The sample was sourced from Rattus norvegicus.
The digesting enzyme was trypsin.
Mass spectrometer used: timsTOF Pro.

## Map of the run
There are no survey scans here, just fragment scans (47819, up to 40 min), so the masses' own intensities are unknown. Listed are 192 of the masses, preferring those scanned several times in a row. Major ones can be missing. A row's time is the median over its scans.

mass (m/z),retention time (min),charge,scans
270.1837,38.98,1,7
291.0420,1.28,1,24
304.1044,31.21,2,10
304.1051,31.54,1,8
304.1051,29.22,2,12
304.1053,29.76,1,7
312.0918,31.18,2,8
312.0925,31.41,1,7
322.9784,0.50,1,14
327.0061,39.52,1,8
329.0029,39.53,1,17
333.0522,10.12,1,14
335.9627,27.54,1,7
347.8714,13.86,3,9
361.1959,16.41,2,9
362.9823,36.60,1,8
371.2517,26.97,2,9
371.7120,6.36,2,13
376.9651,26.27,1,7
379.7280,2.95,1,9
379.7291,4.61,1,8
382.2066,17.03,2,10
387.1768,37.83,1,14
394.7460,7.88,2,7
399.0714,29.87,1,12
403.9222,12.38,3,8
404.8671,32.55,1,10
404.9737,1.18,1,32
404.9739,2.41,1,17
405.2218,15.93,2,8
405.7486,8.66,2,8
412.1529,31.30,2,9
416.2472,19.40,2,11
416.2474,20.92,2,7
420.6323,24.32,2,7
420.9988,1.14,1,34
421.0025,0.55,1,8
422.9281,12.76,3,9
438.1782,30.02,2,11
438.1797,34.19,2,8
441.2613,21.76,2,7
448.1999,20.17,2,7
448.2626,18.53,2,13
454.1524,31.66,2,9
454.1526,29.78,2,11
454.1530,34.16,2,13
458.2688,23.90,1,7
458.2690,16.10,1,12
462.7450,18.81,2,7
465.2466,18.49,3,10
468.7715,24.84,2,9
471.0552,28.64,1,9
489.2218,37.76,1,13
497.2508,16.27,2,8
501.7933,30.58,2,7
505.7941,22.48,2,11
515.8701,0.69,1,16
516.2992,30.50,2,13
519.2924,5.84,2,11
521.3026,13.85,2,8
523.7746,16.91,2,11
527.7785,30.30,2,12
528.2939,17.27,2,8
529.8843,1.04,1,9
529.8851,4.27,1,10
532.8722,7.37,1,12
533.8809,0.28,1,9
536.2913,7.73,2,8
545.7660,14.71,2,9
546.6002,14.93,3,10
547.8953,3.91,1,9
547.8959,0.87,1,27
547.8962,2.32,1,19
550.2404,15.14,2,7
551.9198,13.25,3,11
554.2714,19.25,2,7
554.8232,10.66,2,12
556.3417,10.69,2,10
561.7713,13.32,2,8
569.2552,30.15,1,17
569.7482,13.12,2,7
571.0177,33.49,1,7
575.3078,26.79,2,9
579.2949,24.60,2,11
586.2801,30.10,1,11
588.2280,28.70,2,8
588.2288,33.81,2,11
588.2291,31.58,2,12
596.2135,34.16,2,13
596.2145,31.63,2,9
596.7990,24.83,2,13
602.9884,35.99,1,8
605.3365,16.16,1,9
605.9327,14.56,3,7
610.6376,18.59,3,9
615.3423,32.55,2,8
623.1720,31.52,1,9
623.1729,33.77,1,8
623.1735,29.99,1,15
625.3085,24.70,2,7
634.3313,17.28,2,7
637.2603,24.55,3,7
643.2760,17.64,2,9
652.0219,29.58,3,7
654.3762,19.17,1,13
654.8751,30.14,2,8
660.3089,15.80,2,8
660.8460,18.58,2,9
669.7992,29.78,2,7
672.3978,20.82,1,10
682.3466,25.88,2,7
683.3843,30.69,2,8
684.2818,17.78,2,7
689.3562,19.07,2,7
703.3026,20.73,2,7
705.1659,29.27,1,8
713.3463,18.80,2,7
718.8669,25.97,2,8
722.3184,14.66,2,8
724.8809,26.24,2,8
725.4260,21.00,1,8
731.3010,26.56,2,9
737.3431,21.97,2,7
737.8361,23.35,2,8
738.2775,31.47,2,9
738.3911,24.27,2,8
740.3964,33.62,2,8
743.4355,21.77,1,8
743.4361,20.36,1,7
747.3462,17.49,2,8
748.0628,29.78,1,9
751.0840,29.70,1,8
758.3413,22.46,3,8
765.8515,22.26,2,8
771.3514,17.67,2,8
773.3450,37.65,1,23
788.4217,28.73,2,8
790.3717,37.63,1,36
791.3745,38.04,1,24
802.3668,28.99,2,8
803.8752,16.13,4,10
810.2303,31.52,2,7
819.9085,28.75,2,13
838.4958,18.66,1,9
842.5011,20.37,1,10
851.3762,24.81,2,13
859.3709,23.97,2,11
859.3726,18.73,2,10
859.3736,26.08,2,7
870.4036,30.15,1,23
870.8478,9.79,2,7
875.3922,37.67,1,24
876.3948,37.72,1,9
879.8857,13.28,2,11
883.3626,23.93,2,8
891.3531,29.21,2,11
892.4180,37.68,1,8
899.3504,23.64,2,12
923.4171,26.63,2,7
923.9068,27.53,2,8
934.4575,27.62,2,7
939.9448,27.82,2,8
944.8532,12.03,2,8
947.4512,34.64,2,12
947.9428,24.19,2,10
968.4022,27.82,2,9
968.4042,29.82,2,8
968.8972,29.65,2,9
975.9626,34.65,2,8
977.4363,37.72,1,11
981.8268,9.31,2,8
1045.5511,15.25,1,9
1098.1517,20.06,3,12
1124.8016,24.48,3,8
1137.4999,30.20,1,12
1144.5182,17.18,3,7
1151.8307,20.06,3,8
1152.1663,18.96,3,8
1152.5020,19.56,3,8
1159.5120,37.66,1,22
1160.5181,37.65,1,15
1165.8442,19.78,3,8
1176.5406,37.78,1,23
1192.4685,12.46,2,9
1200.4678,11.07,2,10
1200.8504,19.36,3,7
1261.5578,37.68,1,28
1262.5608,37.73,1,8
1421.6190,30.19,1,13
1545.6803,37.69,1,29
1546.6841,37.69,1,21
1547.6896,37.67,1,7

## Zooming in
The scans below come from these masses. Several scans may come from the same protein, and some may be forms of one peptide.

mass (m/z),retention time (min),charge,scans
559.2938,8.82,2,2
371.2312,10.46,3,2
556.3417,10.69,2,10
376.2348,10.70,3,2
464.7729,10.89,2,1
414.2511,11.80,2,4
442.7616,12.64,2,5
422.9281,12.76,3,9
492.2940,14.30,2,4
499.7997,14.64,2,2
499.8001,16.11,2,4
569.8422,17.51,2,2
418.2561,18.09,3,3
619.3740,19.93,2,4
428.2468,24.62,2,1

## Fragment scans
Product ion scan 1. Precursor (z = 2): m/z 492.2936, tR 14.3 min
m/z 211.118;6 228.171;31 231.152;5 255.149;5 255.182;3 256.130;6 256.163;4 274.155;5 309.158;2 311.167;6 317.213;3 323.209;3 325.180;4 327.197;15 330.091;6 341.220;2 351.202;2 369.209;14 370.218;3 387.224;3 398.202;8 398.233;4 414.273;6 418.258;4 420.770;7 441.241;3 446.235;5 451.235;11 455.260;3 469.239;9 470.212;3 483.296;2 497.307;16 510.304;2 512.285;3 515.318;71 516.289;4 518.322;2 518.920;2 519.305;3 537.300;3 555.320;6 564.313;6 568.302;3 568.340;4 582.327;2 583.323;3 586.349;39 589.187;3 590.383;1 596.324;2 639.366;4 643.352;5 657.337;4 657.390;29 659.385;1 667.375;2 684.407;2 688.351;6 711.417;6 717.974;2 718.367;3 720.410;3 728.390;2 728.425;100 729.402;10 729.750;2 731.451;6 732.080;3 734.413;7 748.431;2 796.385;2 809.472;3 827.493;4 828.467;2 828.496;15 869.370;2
Candidate: K(+27.99)VAAAPGTLK, 0.90
From: a variant or close relative of Large ribosomal subunit protein uL30 (Rpl7, P05426)
Assignments: 228.171 (a2+); 256.163 (b2+); 311.167 (internal AAAP); 327.197 (b3+); 369.209 (internal PGTL); 398.233 (b4+); 418.258 (y4+); 483.296 (p-H2O++); 497.307 (y5-H2O+); 515.318 (y5+); 568.340 (y6-H2O+); 586.349 (y6+); 639.366 (y7-H2O+); 657.390 (y7+); 711.417 (y8-NH3+); 728.425 (y8+); 809.472 (y9-H2O+); 827.493 (y9+)

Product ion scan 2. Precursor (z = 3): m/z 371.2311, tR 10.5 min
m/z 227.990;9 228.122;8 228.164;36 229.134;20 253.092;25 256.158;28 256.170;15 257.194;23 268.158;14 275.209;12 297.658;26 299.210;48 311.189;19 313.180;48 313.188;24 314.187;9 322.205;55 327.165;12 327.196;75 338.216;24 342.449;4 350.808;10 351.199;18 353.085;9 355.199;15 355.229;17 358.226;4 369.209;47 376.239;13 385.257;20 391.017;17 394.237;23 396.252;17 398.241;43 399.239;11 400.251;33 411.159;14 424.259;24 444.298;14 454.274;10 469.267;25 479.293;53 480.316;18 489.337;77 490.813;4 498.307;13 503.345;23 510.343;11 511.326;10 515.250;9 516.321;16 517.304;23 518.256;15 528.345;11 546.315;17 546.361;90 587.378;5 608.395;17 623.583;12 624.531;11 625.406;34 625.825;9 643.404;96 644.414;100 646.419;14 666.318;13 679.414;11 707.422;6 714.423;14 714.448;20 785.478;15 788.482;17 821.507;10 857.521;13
Against scan 1, this peptide measures about 128.10 Da heavier. The peaks in common include that scan's b2+, b3+ and b4+. Shifted by that mass: that scan's y4+ to 546.361 (y5+ here), y5+ to 643.404 (y6+ here), y6+ to 714.448 (y7+ here), y7+ to 785.478 (y8+ here).
Candidate: K(+27.99)VAAAPGTLKK, 0.90
From: a variant or close relative of Large ribosomal subunit protein uL30 (Rpl7, P05426)
Assignments: 256.170 (b2+); 257.194 (y2-H2O+); 275.209 (y2+); 299.210 (a3+); 313.188 (internal VAAA); 322.205 (y6++); 327.165 (internal APGT); 327.196 (b3+); 369.209 (internal PGTL); 398.241 (b4+); 400.251 (internal GTLK); 489.337 (y4+); 528.345 (y5-H2O+); 546.361 (y5+); 625.406 (y6-H2O+); 643.404 (y6+); 714.448 (y7+); 785.478 (y8+)

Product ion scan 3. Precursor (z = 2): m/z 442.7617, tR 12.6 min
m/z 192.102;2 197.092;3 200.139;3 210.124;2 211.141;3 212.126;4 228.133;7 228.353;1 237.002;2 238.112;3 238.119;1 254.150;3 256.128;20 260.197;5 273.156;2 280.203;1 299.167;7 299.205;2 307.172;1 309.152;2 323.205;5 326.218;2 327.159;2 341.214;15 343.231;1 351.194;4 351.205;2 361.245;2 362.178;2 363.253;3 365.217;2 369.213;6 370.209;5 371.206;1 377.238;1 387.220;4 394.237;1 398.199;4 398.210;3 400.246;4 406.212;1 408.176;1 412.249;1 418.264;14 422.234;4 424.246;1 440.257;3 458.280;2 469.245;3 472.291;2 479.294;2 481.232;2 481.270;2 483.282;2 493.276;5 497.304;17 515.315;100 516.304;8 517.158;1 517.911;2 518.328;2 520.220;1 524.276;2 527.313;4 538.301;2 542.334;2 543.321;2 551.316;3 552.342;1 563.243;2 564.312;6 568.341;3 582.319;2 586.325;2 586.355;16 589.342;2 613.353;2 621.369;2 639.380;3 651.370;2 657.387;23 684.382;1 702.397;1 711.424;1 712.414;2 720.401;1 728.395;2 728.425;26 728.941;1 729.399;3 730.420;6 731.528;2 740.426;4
Compared with scan 1, this peptide measures about 99.06 Da lighter. Shared peaks include that scan's y4+, y5+, y6+, y7+ and y8+. Shifted by that mass: that scan's b3+ to 228.133 (b2+ here), b4+ to 299.167 (b3+ here).
Candidate: (+57.02)-VAAAPGTLK, 0.90
From: a variant or close relative of Large ribosomal subunit protein uL30 (Rpl7, P05426)
Assignments: 200.139 (a2+); 210.124 (b2-H2O+); 228.133 (b2+); 238.119 (internal PGT-H2O); 256.128 (internal PGT); 260.197 (y2+); 299.167 (b3+); 343.231 (y3-H2O+); 361.245 (y3+); 369.213 (internal PGTL); 370.209 (b4+); 400.246 (y4-H2O+); 418.264 (y4+); 497.304 (y5-H2O+); 515.315 (y5+); 524.276 (b6+); 568.341 (y6-H2O+); 586.355 (y6+); 639.380 (y7-H2O+); 657.387 (y7+); 720.401 (b8-H2O+); 728.425 (y8+)

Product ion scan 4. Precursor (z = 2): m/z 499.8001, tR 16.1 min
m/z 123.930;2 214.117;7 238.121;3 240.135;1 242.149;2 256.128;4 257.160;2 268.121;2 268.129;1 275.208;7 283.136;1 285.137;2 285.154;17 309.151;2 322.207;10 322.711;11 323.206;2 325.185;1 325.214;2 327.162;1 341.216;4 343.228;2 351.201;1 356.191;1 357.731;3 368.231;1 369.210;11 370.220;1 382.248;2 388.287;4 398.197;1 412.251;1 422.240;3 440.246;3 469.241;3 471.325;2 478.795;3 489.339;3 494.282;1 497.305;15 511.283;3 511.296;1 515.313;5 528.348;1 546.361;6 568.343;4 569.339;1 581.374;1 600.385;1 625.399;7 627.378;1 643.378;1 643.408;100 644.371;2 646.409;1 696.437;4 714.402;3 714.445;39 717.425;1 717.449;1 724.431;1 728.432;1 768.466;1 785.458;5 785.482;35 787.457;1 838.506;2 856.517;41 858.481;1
Relative to scan 2, this peptide measures about 113.09 Da lighter. Shared peaks include that scan's y2+, y4+, y5+, y6+, y6++, y7+ and y8+. Moved by the same mass: scan 2's b3+ to 214.117 (b2+ here), b4+ to 285.154 (b3+ here).
Candidate: (+43.01)-VAAAPGTLKK, 0.90
From: a variant or close relative of Large ribosomal subunit protein uL30 (Rpl7, P05426)
Assignments: 214.117 (b2+); 240.135 (internal AAP); 256.128 (internal PGT); 257.160 (a3+); 275.208 (y2+); 285.154 (b3+); 322.207 (y6++); 327.162 (internal APGT); 356.191 (b4+); 357.731 (y7++); 369.210 (internal PGTL); 388.287 (y3+); 471.325 (y4-H2O+); 489.339 (y4+); 497.305 (internal PGTLK); 528.348 (y5-H2O+); 546.361 (y5+); 625.399 (y6-H2O+); 643.408 (y6+); 696.437 (y7-H2O+); 714.445 (y7+); 768.466 (y8-NH3+); 785.482 (y8+); 838.506 (y9-H2O+); 856.517 (y9+)

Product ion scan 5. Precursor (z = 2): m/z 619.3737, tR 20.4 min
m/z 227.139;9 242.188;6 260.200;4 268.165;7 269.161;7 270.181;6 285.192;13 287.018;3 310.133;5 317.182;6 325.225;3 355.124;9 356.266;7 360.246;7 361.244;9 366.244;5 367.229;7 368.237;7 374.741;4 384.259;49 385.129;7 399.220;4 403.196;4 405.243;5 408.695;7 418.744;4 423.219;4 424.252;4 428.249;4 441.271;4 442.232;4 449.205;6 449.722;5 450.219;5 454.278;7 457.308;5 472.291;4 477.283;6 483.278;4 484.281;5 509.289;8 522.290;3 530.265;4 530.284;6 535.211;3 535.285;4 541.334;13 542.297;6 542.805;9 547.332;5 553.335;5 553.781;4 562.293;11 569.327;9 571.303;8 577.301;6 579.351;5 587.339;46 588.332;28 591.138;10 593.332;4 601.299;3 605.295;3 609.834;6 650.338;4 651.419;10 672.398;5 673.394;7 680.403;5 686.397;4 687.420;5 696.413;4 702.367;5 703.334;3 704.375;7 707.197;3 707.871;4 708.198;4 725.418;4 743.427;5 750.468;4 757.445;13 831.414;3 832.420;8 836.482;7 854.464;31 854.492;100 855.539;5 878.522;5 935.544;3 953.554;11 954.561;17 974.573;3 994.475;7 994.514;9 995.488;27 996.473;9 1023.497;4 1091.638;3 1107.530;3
Candidate: K(+27.99)KVPAVPETLK, 0.85
From: Large ribosomal subunit protein uL30 (Rpl7, P05426)
Assignments: 260.200 (y2+); 268.165 (b2-NH3+); 285.192 (b2+); 325.225 (internal KVP); 356.266 (a3+); 361.244 (y3+); 366.244 (b3-H2O+); 367.229 (b3-NH3+); 374.741 (b7++); 384.259 (b3+); 418.744 (y8-H2O++); 477.283 (y9++); 541.334 (y10++); 569.327 (y5-H2O+); 587.339 (y5+); 651.419 (b6+); 686.397 (y6+); 757.445 (y7+); 836.482 (y8-H2O+); 854.492 (y8+); 935.544 (y9-H2O+); 953.554 (y9+); 1091.638 (b10+)

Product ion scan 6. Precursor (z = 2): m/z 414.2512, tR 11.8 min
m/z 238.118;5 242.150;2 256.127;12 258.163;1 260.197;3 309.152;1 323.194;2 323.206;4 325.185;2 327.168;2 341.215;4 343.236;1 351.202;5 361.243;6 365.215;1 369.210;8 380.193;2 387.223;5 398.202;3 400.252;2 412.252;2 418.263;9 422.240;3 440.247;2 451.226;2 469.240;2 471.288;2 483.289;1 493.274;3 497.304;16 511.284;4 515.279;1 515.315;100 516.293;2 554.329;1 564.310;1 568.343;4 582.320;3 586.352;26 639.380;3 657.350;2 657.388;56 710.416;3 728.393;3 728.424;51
Relative to scan 3, this peptide measures about 57.02 Da lighter. The peaks in common include that scan's y2+, y3+, y4+, y5+, y6+, y7+ and y8+. Moved by the same mass: scan 3's b3+ to 242.150.
Candidate: VAAAPGTLK, 0.99
From: a variant or close relative of Large ribosomal subunit protein uL30 (Rpl7, P05426)
Assignments: 238.118 (internal PGT-H2O); 242.150 (b3+); 256.127 (internal PGT); 258.163 (y5++); 260.197 (y2+); 343.236 (y3-H2O+); 361.243 (y3+); 369.210 (internal PGTL); 400.252 (y4-H2O+); 418.263 (y4+); 497.304 (y5-H2O+); 515.315 (y5+); 568.343 (y6-H2O+); 586.352 (y6+); 639.380 (y7-H2O+); 657.388 (y7+); 710.416 (y8-H2O+); 728.424 (y8+)

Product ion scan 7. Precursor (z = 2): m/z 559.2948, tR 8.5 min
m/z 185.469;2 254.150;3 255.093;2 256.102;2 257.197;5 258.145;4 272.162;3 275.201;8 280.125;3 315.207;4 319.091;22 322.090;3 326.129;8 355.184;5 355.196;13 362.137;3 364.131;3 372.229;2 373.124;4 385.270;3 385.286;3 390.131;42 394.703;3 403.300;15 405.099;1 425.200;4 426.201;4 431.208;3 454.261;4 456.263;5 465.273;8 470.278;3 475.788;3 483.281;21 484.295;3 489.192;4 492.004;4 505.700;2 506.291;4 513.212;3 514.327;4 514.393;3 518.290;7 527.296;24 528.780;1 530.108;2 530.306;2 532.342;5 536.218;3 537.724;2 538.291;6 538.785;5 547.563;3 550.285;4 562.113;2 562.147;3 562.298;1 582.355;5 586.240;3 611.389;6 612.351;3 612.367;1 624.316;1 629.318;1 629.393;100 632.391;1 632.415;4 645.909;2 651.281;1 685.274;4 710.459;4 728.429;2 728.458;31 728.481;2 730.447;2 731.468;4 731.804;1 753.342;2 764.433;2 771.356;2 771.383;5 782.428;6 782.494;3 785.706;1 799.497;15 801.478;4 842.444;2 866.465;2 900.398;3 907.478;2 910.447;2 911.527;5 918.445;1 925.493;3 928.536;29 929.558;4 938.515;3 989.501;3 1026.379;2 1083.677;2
Candidate: (+42.01)-M(+15.99)EAVPEKKK, 0.99
From: Large ribosomal subunit protein uL30 (Rpl7, P05426)
Assignments: 255.093 (b2-CH4SO+); 257.197 (y2-H2O+); 275.201 (y2+); 319.091 (b2+); 355.196 (internal PEK); 362.137 (a3+); 390.131 (b3+); 403.300 (y3+); 425.200 (b4-CH4SO+); 454.261 (internal VPEK); 456.263 (y8-NH3++); 489.192 (b4+); 514.327 (y4-H2O+); 527.296 (p-CH4SO++); 532.342 (y4+); 550.285 (p-H2O++); 586.240 (b5+); 611.389 (y5-H2O+); 612.367 (y5-NH3+); 629.393 (y5+); 710.459 (y6-H2O+); 728.458 (y6+); 799.497 (y7+); 907.478 (b8-CH4SO+); 911.527 (y8-NH3+); 928.536 (y8+)

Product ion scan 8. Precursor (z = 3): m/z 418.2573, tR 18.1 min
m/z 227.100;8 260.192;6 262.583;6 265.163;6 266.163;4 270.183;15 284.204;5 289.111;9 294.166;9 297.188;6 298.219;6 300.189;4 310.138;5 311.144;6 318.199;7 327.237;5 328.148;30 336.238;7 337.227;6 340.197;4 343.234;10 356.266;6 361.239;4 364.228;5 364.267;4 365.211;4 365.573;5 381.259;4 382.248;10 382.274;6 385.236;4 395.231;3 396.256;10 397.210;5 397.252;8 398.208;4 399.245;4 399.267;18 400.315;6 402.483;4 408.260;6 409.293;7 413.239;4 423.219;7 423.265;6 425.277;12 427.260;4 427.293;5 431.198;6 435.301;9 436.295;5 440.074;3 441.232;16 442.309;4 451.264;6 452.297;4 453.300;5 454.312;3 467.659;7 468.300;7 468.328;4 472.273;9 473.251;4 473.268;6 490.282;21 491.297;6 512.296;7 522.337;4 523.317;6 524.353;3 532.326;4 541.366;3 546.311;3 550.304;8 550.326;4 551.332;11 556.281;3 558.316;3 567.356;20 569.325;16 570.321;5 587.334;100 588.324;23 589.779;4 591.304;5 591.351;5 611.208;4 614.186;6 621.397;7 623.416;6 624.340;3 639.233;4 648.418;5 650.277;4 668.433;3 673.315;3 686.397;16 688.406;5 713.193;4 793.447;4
Compared with scan 5, this peptide measures about 15.02 Da heavier. Shared peaks include that scan's y2+, y3+, y5+ and y6+. Shifted by that mass, divided by the ion's charge: that scan's b3+ to 399.267, b7++ to 382.248.
Candidate: K(+43.01)KVPAVPETLK, 0.55 / (+43.01)-KKVPAVPETLK, 0.20 / KK(+43.01)VPAVPETLK, 0.10
The fragments leave the site open.
From: Large ribosomal subunit protein uL30 (Rpl7, P05426)
Assignments, assuming the first: 260.192 (y2+); 294.166 (y5++); 310.138 (internal PET-H2O); 328.148 (internal PET); 343.234 (y3-H2O+); 361.239 (y3+); 381.259 (b3-H2O+); 382.248 (b7++); 396.256 (internal KVPA); 399.267 (b3+); 441.232 (internal PETL); 472.273 (y4-H2O+); 473.251 (y4-NH3+); 490.282 (y4+); 532.326 (y10-H2O++); 550.326 (b5-NH3+); 567.356 (b5+); 569.325 (y5-H2O+); 587.334 (y5+); 648.418 (b6-H2O+); 686.397 (y6+)

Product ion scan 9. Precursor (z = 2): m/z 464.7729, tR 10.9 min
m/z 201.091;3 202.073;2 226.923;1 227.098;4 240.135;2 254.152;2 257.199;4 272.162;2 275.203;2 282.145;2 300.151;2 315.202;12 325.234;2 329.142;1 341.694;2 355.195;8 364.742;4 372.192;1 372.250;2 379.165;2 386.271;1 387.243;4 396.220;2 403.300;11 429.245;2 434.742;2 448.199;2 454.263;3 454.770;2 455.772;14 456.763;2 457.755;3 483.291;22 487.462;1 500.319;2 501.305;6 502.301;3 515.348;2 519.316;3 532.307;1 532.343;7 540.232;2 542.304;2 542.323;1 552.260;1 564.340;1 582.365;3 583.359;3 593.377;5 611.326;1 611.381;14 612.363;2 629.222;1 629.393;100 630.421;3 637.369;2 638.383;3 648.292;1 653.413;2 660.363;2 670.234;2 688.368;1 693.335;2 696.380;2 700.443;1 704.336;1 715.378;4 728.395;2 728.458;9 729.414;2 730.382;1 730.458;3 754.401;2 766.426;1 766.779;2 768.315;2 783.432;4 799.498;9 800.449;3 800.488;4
Against scan 7, this peptide measures about 189.04 Da lighter. Recurring here: that scan's y2+, y3+, y4+, y5+, y6+ and y7+. Shifted by that mass: that scan's b4+ to 300.151 (b3+ here).
Candidate: EAVPEKKK, 0.99
From: Large ribosomal subunit protein uL30 (Rpl7, P05426)
Assignments: 272.162 (a3+); 275.203 (y2+); 282.145 (b3-H2O+); 300.151 (b3+); 315.202 (y5++); 355.195 (internal PEK); 364.742 (y6++); 386.271 (y3-NH3+); 403.300 (y3+); 454.263 (internal VPEK); 455.772 (p-H2O++); 483.291 (internal PEKK); 532.343 (y4+); 611.381 (y5-H2O+); 612.363 (y5-NH3+); 629.393 (y5+); 728.458 (y6+); 799.498 (y7+)

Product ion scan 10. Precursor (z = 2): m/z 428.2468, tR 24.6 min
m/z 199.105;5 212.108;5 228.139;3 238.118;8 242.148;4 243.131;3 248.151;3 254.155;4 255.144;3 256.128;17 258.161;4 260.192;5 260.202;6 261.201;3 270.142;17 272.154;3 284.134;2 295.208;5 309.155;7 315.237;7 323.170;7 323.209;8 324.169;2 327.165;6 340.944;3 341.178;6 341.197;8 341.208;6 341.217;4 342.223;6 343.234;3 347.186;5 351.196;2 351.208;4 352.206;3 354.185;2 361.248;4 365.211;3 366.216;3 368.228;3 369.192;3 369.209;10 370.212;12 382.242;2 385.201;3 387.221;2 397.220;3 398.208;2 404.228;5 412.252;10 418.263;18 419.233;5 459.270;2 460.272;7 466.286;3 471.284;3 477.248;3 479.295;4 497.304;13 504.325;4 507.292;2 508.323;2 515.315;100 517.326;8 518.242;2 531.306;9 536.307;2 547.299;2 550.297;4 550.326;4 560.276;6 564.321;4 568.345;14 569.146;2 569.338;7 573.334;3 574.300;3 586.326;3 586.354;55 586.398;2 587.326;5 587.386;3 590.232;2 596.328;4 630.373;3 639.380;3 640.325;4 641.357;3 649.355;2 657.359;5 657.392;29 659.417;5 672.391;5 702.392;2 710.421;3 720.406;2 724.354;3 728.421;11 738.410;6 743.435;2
Relative to scan 6, the neutral mass is about 27.99 Da heavier. Shared peaks include that scan's y2+, y3+, y4+, y5+, y5++, y6+, y7+ and y8+. Moved by the same mass: that scan's b3+ to 270.142.
Candidate: (+27.99)-VAAAPGTLK, 0.90
From: a variant or close relative of Large ribosomal subunit protein uL30 (Rpl7, P05426)
Assignments: 199.105 (b2+); 238.118 (internal PGT-H2O); 242.148 (a3+); 256.128 (internal PGT); 258.161 (y5++); 260.192 (y2+); 270.142 (b3+); 323.170 (b4-H2O+); 327.165 (internal APGT); 341.178 (b4+); 343.234 (y3-H2O+); 361.248 (y3+); 369.209 (internal PGTL); 418.263 (y4+); 419.233 (p-H2O++); 477.248 (b6-H2O+); 497.304 (y5-H2O+); 515.315 (y5+); 568.345 (y6-H2O+); 569.338 (y6-NH3+); 586.354 (y6+); 639.380 (y7-H2O+); 657.392 (y7+); 710.421 (y8-H2O+); 728.421 (y8+)

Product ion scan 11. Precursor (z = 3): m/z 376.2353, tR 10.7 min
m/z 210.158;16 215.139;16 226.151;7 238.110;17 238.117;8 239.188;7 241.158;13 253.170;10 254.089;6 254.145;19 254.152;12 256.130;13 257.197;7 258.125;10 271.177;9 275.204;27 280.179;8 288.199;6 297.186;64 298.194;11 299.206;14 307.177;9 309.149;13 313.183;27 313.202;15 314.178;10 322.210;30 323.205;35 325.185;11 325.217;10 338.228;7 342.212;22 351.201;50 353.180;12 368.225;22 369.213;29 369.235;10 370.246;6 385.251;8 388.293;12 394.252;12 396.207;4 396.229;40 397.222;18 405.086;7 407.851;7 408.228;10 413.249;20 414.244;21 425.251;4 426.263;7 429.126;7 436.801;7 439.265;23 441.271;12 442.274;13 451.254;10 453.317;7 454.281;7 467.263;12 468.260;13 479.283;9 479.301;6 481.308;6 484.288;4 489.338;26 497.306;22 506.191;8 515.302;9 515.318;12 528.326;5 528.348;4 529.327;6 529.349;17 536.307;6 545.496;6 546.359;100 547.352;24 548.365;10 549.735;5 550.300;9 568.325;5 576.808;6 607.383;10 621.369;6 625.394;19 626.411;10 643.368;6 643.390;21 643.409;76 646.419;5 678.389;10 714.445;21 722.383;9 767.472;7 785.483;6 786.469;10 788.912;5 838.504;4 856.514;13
Against scan 4, this peptide measures about 128.10 Da heavier. Recurring here: that scan's y3+, y4+, y5+, y6+, y6++, y7+, y8+ and y9+. Shifted by that mass: that scan's b2+ to 342.212 (b3+ here), b3+ to 413.249 (b4+ here), b4+ to 484.288 (b5+ here).
Candidate: (+43.01)-KVAAAPGTLKK, 0.90
From: a variant or close relative of Large ribosomal subunit protein uL30 (Rpl7, P05426)
Assignments: 238.117 (internal PGT-H2O); 253.170 (b2-H2O+); 254.152 (b2-NH3+); 256.130 (internal PGT); 257.197 (y2-H2O+); 271.177 (b2+); 275.204 (y2+); 313.202 (y6-H2O++); 322.210 (y6++); 325.185 (b3-NH3+); 342.212 (b3+); 369.213 (internal PGTL); 385.251 (a4+); 388.293 (y3+); 396.229 (b4-NH3+); 413.249 (b4+); 467.263 (b5-NH3+); 484.288 (b5+); 489.338 (y4+); 497.306 (internal PGTLK); 528.348 (y5-H2O+); 529.327 (y5-NH3+); 546.359 (y5+); 625.394 (y6-H2O+); 643.409 (y6+); 714.445 (y7+); 722.383 (b8-NH3+); 767.472 (y8-H2O+); 785.483 (y8+); 838.504 (y9-H2O+); 856.514 (y9+)

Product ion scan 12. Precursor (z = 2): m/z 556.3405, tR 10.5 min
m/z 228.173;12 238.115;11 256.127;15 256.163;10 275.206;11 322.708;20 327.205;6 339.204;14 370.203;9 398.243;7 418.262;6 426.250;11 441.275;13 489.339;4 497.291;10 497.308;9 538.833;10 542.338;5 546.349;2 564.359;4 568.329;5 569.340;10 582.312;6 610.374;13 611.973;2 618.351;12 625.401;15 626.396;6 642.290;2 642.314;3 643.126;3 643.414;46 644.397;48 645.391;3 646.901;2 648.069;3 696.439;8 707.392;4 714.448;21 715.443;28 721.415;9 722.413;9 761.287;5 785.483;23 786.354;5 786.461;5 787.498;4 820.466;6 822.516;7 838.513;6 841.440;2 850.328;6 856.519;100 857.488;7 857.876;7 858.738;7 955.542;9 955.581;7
Same neutral mass as scan 2, in a different charge state and at about the same time. The peaks in common include that scan's b3+, b4+, y2+, y4+, y5+, y6+, y7+ and y8+.
Candidate: K(+27.99)VAAAPGTLKK, 0.90
From: a variant or close relative of Large ribosomal subunit protein uL30 (Rpl7, P05426)
Assignments: 228.173 (a2+); 256.127 (internal PGT); 256.163 (b2+); 275.206 (y2+); 327.205 (b3+); 398.243 (b4+); 489.339 (y4+); 497.308 (internal PGTLK); 546.349 (y5+); 625.401 (y6-H2O+); 626.396 (y6-NH3+); 643.414 (y6+); 696.439 (y7-H2O+); 714.448 (y7+); 785.483 (y8+); 820.466 (b9-NH3+); 838.513 (y9-H2O+); 856.519 (y9+); 955.581 (y10+)

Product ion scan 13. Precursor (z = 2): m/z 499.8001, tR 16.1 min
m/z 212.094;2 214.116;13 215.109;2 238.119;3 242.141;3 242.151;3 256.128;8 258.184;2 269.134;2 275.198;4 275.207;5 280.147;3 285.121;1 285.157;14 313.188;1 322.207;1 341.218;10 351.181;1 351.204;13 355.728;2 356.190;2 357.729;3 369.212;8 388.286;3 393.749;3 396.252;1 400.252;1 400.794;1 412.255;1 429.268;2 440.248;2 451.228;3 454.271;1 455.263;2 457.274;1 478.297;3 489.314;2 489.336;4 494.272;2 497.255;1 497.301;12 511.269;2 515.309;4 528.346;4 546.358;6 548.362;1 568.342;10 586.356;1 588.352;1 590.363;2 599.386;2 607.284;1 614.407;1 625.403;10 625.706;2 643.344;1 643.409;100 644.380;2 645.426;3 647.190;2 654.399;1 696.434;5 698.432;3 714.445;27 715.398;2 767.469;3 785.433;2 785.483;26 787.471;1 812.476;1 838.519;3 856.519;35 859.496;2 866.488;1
Same precursor as scan 4 and at about the same time. Recurring here: scan 4's y4+, y5+, y6+, y6++, y7+, y7++, y8+ and y9+.
Candidate: (+43.01)-VAAAPGTLKK, 0.85
From: a variant or close relative of Large ribosomal subunit protein uL30 (Rpl7, P05426)
Assignments: 214.116 (b2+); 256.128 (internal PGT); 275.207 (y2+); 285.157 (b3+); 322.207 (y6++); 356.190 (b4+); 357.729 (y7++); 369.212 (internal PGTL); 388.286 (y3+); 400.252 (internal GTLK); 489.336 (y4+); 497.301 (internal PGTLK); 528.346 (y5-H2O+); 546.358 (y5+); 625.403 (y6-H2O+); 643.409 (y6+); 696.434 (y7-H2O+); 714.445 (y7+); 767.469 (y8-H2O+); 785.483 (y8+); 856.519 (y9+)

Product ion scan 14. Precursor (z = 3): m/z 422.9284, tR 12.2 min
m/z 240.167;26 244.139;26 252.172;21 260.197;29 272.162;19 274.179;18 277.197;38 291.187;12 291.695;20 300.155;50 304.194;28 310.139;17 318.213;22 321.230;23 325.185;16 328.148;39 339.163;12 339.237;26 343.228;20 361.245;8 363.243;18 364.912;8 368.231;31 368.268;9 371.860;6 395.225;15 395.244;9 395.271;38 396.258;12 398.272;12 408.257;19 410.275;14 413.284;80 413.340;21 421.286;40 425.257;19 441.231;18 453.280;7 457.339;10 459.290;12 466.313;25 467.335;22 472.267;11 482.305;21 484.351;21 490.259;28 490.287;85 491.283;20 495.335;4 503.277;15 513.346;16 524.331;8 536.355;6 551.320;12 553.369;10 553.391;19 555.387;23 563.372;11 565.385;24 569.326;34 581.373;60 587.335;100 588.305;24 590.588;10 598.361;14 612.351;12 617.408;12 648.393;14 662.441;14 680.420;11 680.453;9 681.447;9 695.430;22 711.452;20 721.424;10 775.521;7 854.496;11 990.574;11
Candidate: (+57.02)-KKVPAVPETLK, 0.45 / KK(+57.02)VPAVPETLK, 0.10 / K(+57.02)KVPAVPETLK, 0.10
The fragments leave the site open.
From: Large ribosomal subunit protein uL30 (Rpl7, P05426), if the peptide is right
Assignments, assuming the first: 260.197 (y2+); 291.187 (b5++); 310.139 (internal PET-H2O); 328.148 (internal PET); 343.228 (y3-H2O+); 361.245 (y3+); 395.271 (b3-H2O+); 396.258 (b3-NH3+); 413.284 (b3+); 441.231 (internal PETL); 490.287 (y4+); 563.372 (b5-H2O+); 569.326 (y5-H2O+); 581.373 (b5+); 587.335 (y5+); 662.441 (b6-H2O+); 680.453 (b6+); 854.496 (y8+); 990.574 (b9-NH3+)

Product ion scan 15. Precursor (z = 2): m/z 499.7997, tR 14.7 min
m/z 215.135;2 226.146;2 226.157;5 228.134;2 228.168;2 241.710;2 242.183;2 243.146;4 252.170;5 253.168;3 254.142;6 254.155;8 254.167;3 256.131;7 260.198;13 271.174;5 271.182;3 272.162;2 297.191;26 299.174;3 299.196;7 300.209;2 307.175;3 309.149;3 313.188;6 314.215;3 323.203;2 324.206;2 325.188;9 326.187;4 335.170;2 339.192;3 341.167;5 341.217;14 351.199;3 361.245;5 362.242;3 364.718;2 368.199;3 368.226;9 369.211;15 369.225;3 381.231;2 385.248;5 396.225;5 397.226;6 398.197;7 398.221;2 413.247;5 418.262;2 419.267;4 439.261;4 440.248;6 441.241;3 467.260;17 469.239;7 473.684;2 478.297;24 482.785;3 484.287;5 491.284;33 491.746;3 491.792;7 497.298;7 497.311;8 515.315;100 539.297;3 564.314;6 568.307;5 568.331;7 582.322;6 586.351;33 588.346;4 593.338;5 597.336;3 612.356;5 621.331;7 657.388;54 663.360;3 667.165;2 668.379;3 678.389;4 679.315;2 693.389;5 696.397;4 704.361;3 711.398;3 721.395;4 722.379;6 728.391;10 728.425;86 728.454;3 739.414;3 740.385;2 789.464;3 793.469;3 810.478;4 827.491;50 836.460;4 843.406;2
Relative to scan 11, the neutral mass is about 128.10 Da lighter. The peaks in common include that scan's b2+, b4+ and b5+. Moved by the same mass: that scan's y3+ to 260.198 (y2+ here), y4+ to 361.245 (y3+ here), y5+ to 418.262 (y4+ here), y6+ to 515.315 (y5+ here), y7+ to 586.351 (y6+ here).
Candidate: (+43.01)-KVAAAPGTLK, 0.90
From: a variant or close relative of Large ribosomal subunit protein uL30 (Rpl7, P05426)
Assignments: 242.183 (y2-H2O+); 253.168 (b2-H2O+); 260.198 (y2+); 271.174 (b2+); 314.215 (a3+); 324.206 (b3-H2O+); 325.188 (b3-NH3+); 361.245 (y3+); 364.718 (y8++); 369.211 (internal PGTL); 396.225 (b4-NH3+); 413.247 (b4+); 418.262 (y4+); 467.260 (b5-NH3+); 484.287 (b5+); 491.284 (p-NH3++); 497.311 (y5-H2O+); 515.315 (y5+); 564.314 (b6-NH3+); 568.331 (y6-H2O+); 586.351 (y6+); 621.331 (b7-NH3+); 657.388 (y7+); 711.398 (y8-NH3+); 721.395 (b8-H2O+); 722.379 (b8-NH3+); 728.425 (y8+); 739.414 (b8+); 810.478 (y9-NH3+); 827.491 (y9+)

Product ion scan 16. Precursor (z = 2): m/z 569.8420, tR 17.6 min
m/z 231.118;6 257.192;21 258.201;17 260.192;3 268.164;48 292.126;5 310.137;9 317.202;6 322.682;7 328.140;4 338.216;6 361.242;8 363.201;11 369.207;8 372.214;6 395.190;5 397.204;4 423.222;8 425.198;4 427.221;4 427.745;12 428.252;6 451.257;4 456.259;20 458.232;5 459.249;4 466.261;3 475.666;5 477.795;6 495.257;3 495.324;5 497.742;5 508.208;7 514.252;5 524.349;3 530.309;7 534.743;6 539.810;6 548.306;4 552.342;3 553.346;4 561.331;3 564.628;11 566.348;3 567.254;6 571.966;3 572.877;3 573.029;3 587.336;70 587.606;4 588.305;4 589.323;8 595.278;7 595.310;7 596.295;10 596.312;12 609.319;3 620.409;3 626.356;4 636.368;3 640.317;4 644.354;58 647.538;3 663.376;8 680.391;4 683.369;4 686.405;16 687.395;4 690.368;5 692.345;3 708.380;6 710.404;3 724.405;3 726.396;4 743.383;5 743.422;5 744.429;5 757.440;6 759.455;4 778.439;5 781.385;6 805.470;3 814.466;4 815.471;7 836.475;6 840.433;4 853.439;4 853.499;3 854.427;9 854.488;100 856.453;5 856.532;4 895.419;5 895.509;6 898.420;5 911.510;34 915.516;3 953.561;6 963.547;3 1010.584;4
Candidate: (+57.02)-KVPAVPETLK, 0.40 / KVPAVPE(+57.02)TLK, 0.25 / K(+57.02)VPAVPETLK, 0.10
The fragments leave the site open.
From: Large ribosomal subunit protein uL30 (Rpl7, P05426), if the peptide is right
Assignments, assuming the first: 257.192 (a2+); 260.192 (y2+); 268.164 (b2-NH3+); 361.242 (y3+); 397.204 (internal AVPE); 427.745 (y8++); 524.349 (a5+); 552.342 (b5+); 561.331 (p-NH3++); 587.336 (y5+); 686.405 (y6+); 757.440 (y7+); 778.439 (b7+); 836.475 (y8-H2O+); 854.488 (y8+); 953.561 (y9+)

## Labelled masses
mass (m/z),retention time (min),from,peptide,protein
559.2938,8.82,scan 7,(+42.01)-M(+15.99)EAVPEKKK,Rpl7
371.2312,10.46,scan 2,K(+27.99)VAAAPGTLKK,a variant or close relative of Rpl7
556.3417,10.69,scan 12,K(+27.99)VAAAPGTLKK,a variant or close relative of Rpl7
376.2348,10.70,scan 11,(+43.01)-KVAAAPGTLKK,a variant or close relative of Rpl7
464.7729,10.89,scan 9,EAVPEKKK,Rpl7
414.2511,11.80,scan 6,VAAAPGTLK,a variant or close relative of Rpl7
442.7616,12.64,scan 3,(+57.02)-VAAAPGTLK,a variant or close relative of Rpl7
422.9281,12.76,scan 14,(+57.02)-KKVPAVPETLK (only a guess),"Rpl7, if the peptide is right"
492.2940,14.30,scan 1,K(+27.99)VAAAPGTLK,a variant or close relative of Rpl7
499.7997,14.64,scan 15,(+43.01)-KVAAAPGTLK,a variant or close relative of Rpl7
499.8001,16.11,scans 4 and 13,(+43.01)-VAAAPGTLKK,a variant or close relative of Rpl7
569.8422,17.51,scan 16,(+57.02)-KVPAVPETLK (only a guess),"Rpl7, if the peptide is right"
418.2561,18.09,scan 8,K(+43.01)KVPAVPETLK (site uncertain),Rpl7
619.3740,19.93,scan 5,K(+27.99)KVPAVPETLK,Rpl7
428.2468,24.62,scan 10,(+27.99)-VAAAPGTLK,a variant or close relative of Rpl7

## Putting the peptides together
- Scans 1, 2, 3, 4, 5, 6, 7, 8, 9, 10, 11, 12, 13 and 15: 7 peptides of Large ribosomal subunit protein uL30 (Rpl7, P05426) or of its close relatives. Scans 14 and 16 may belong here too.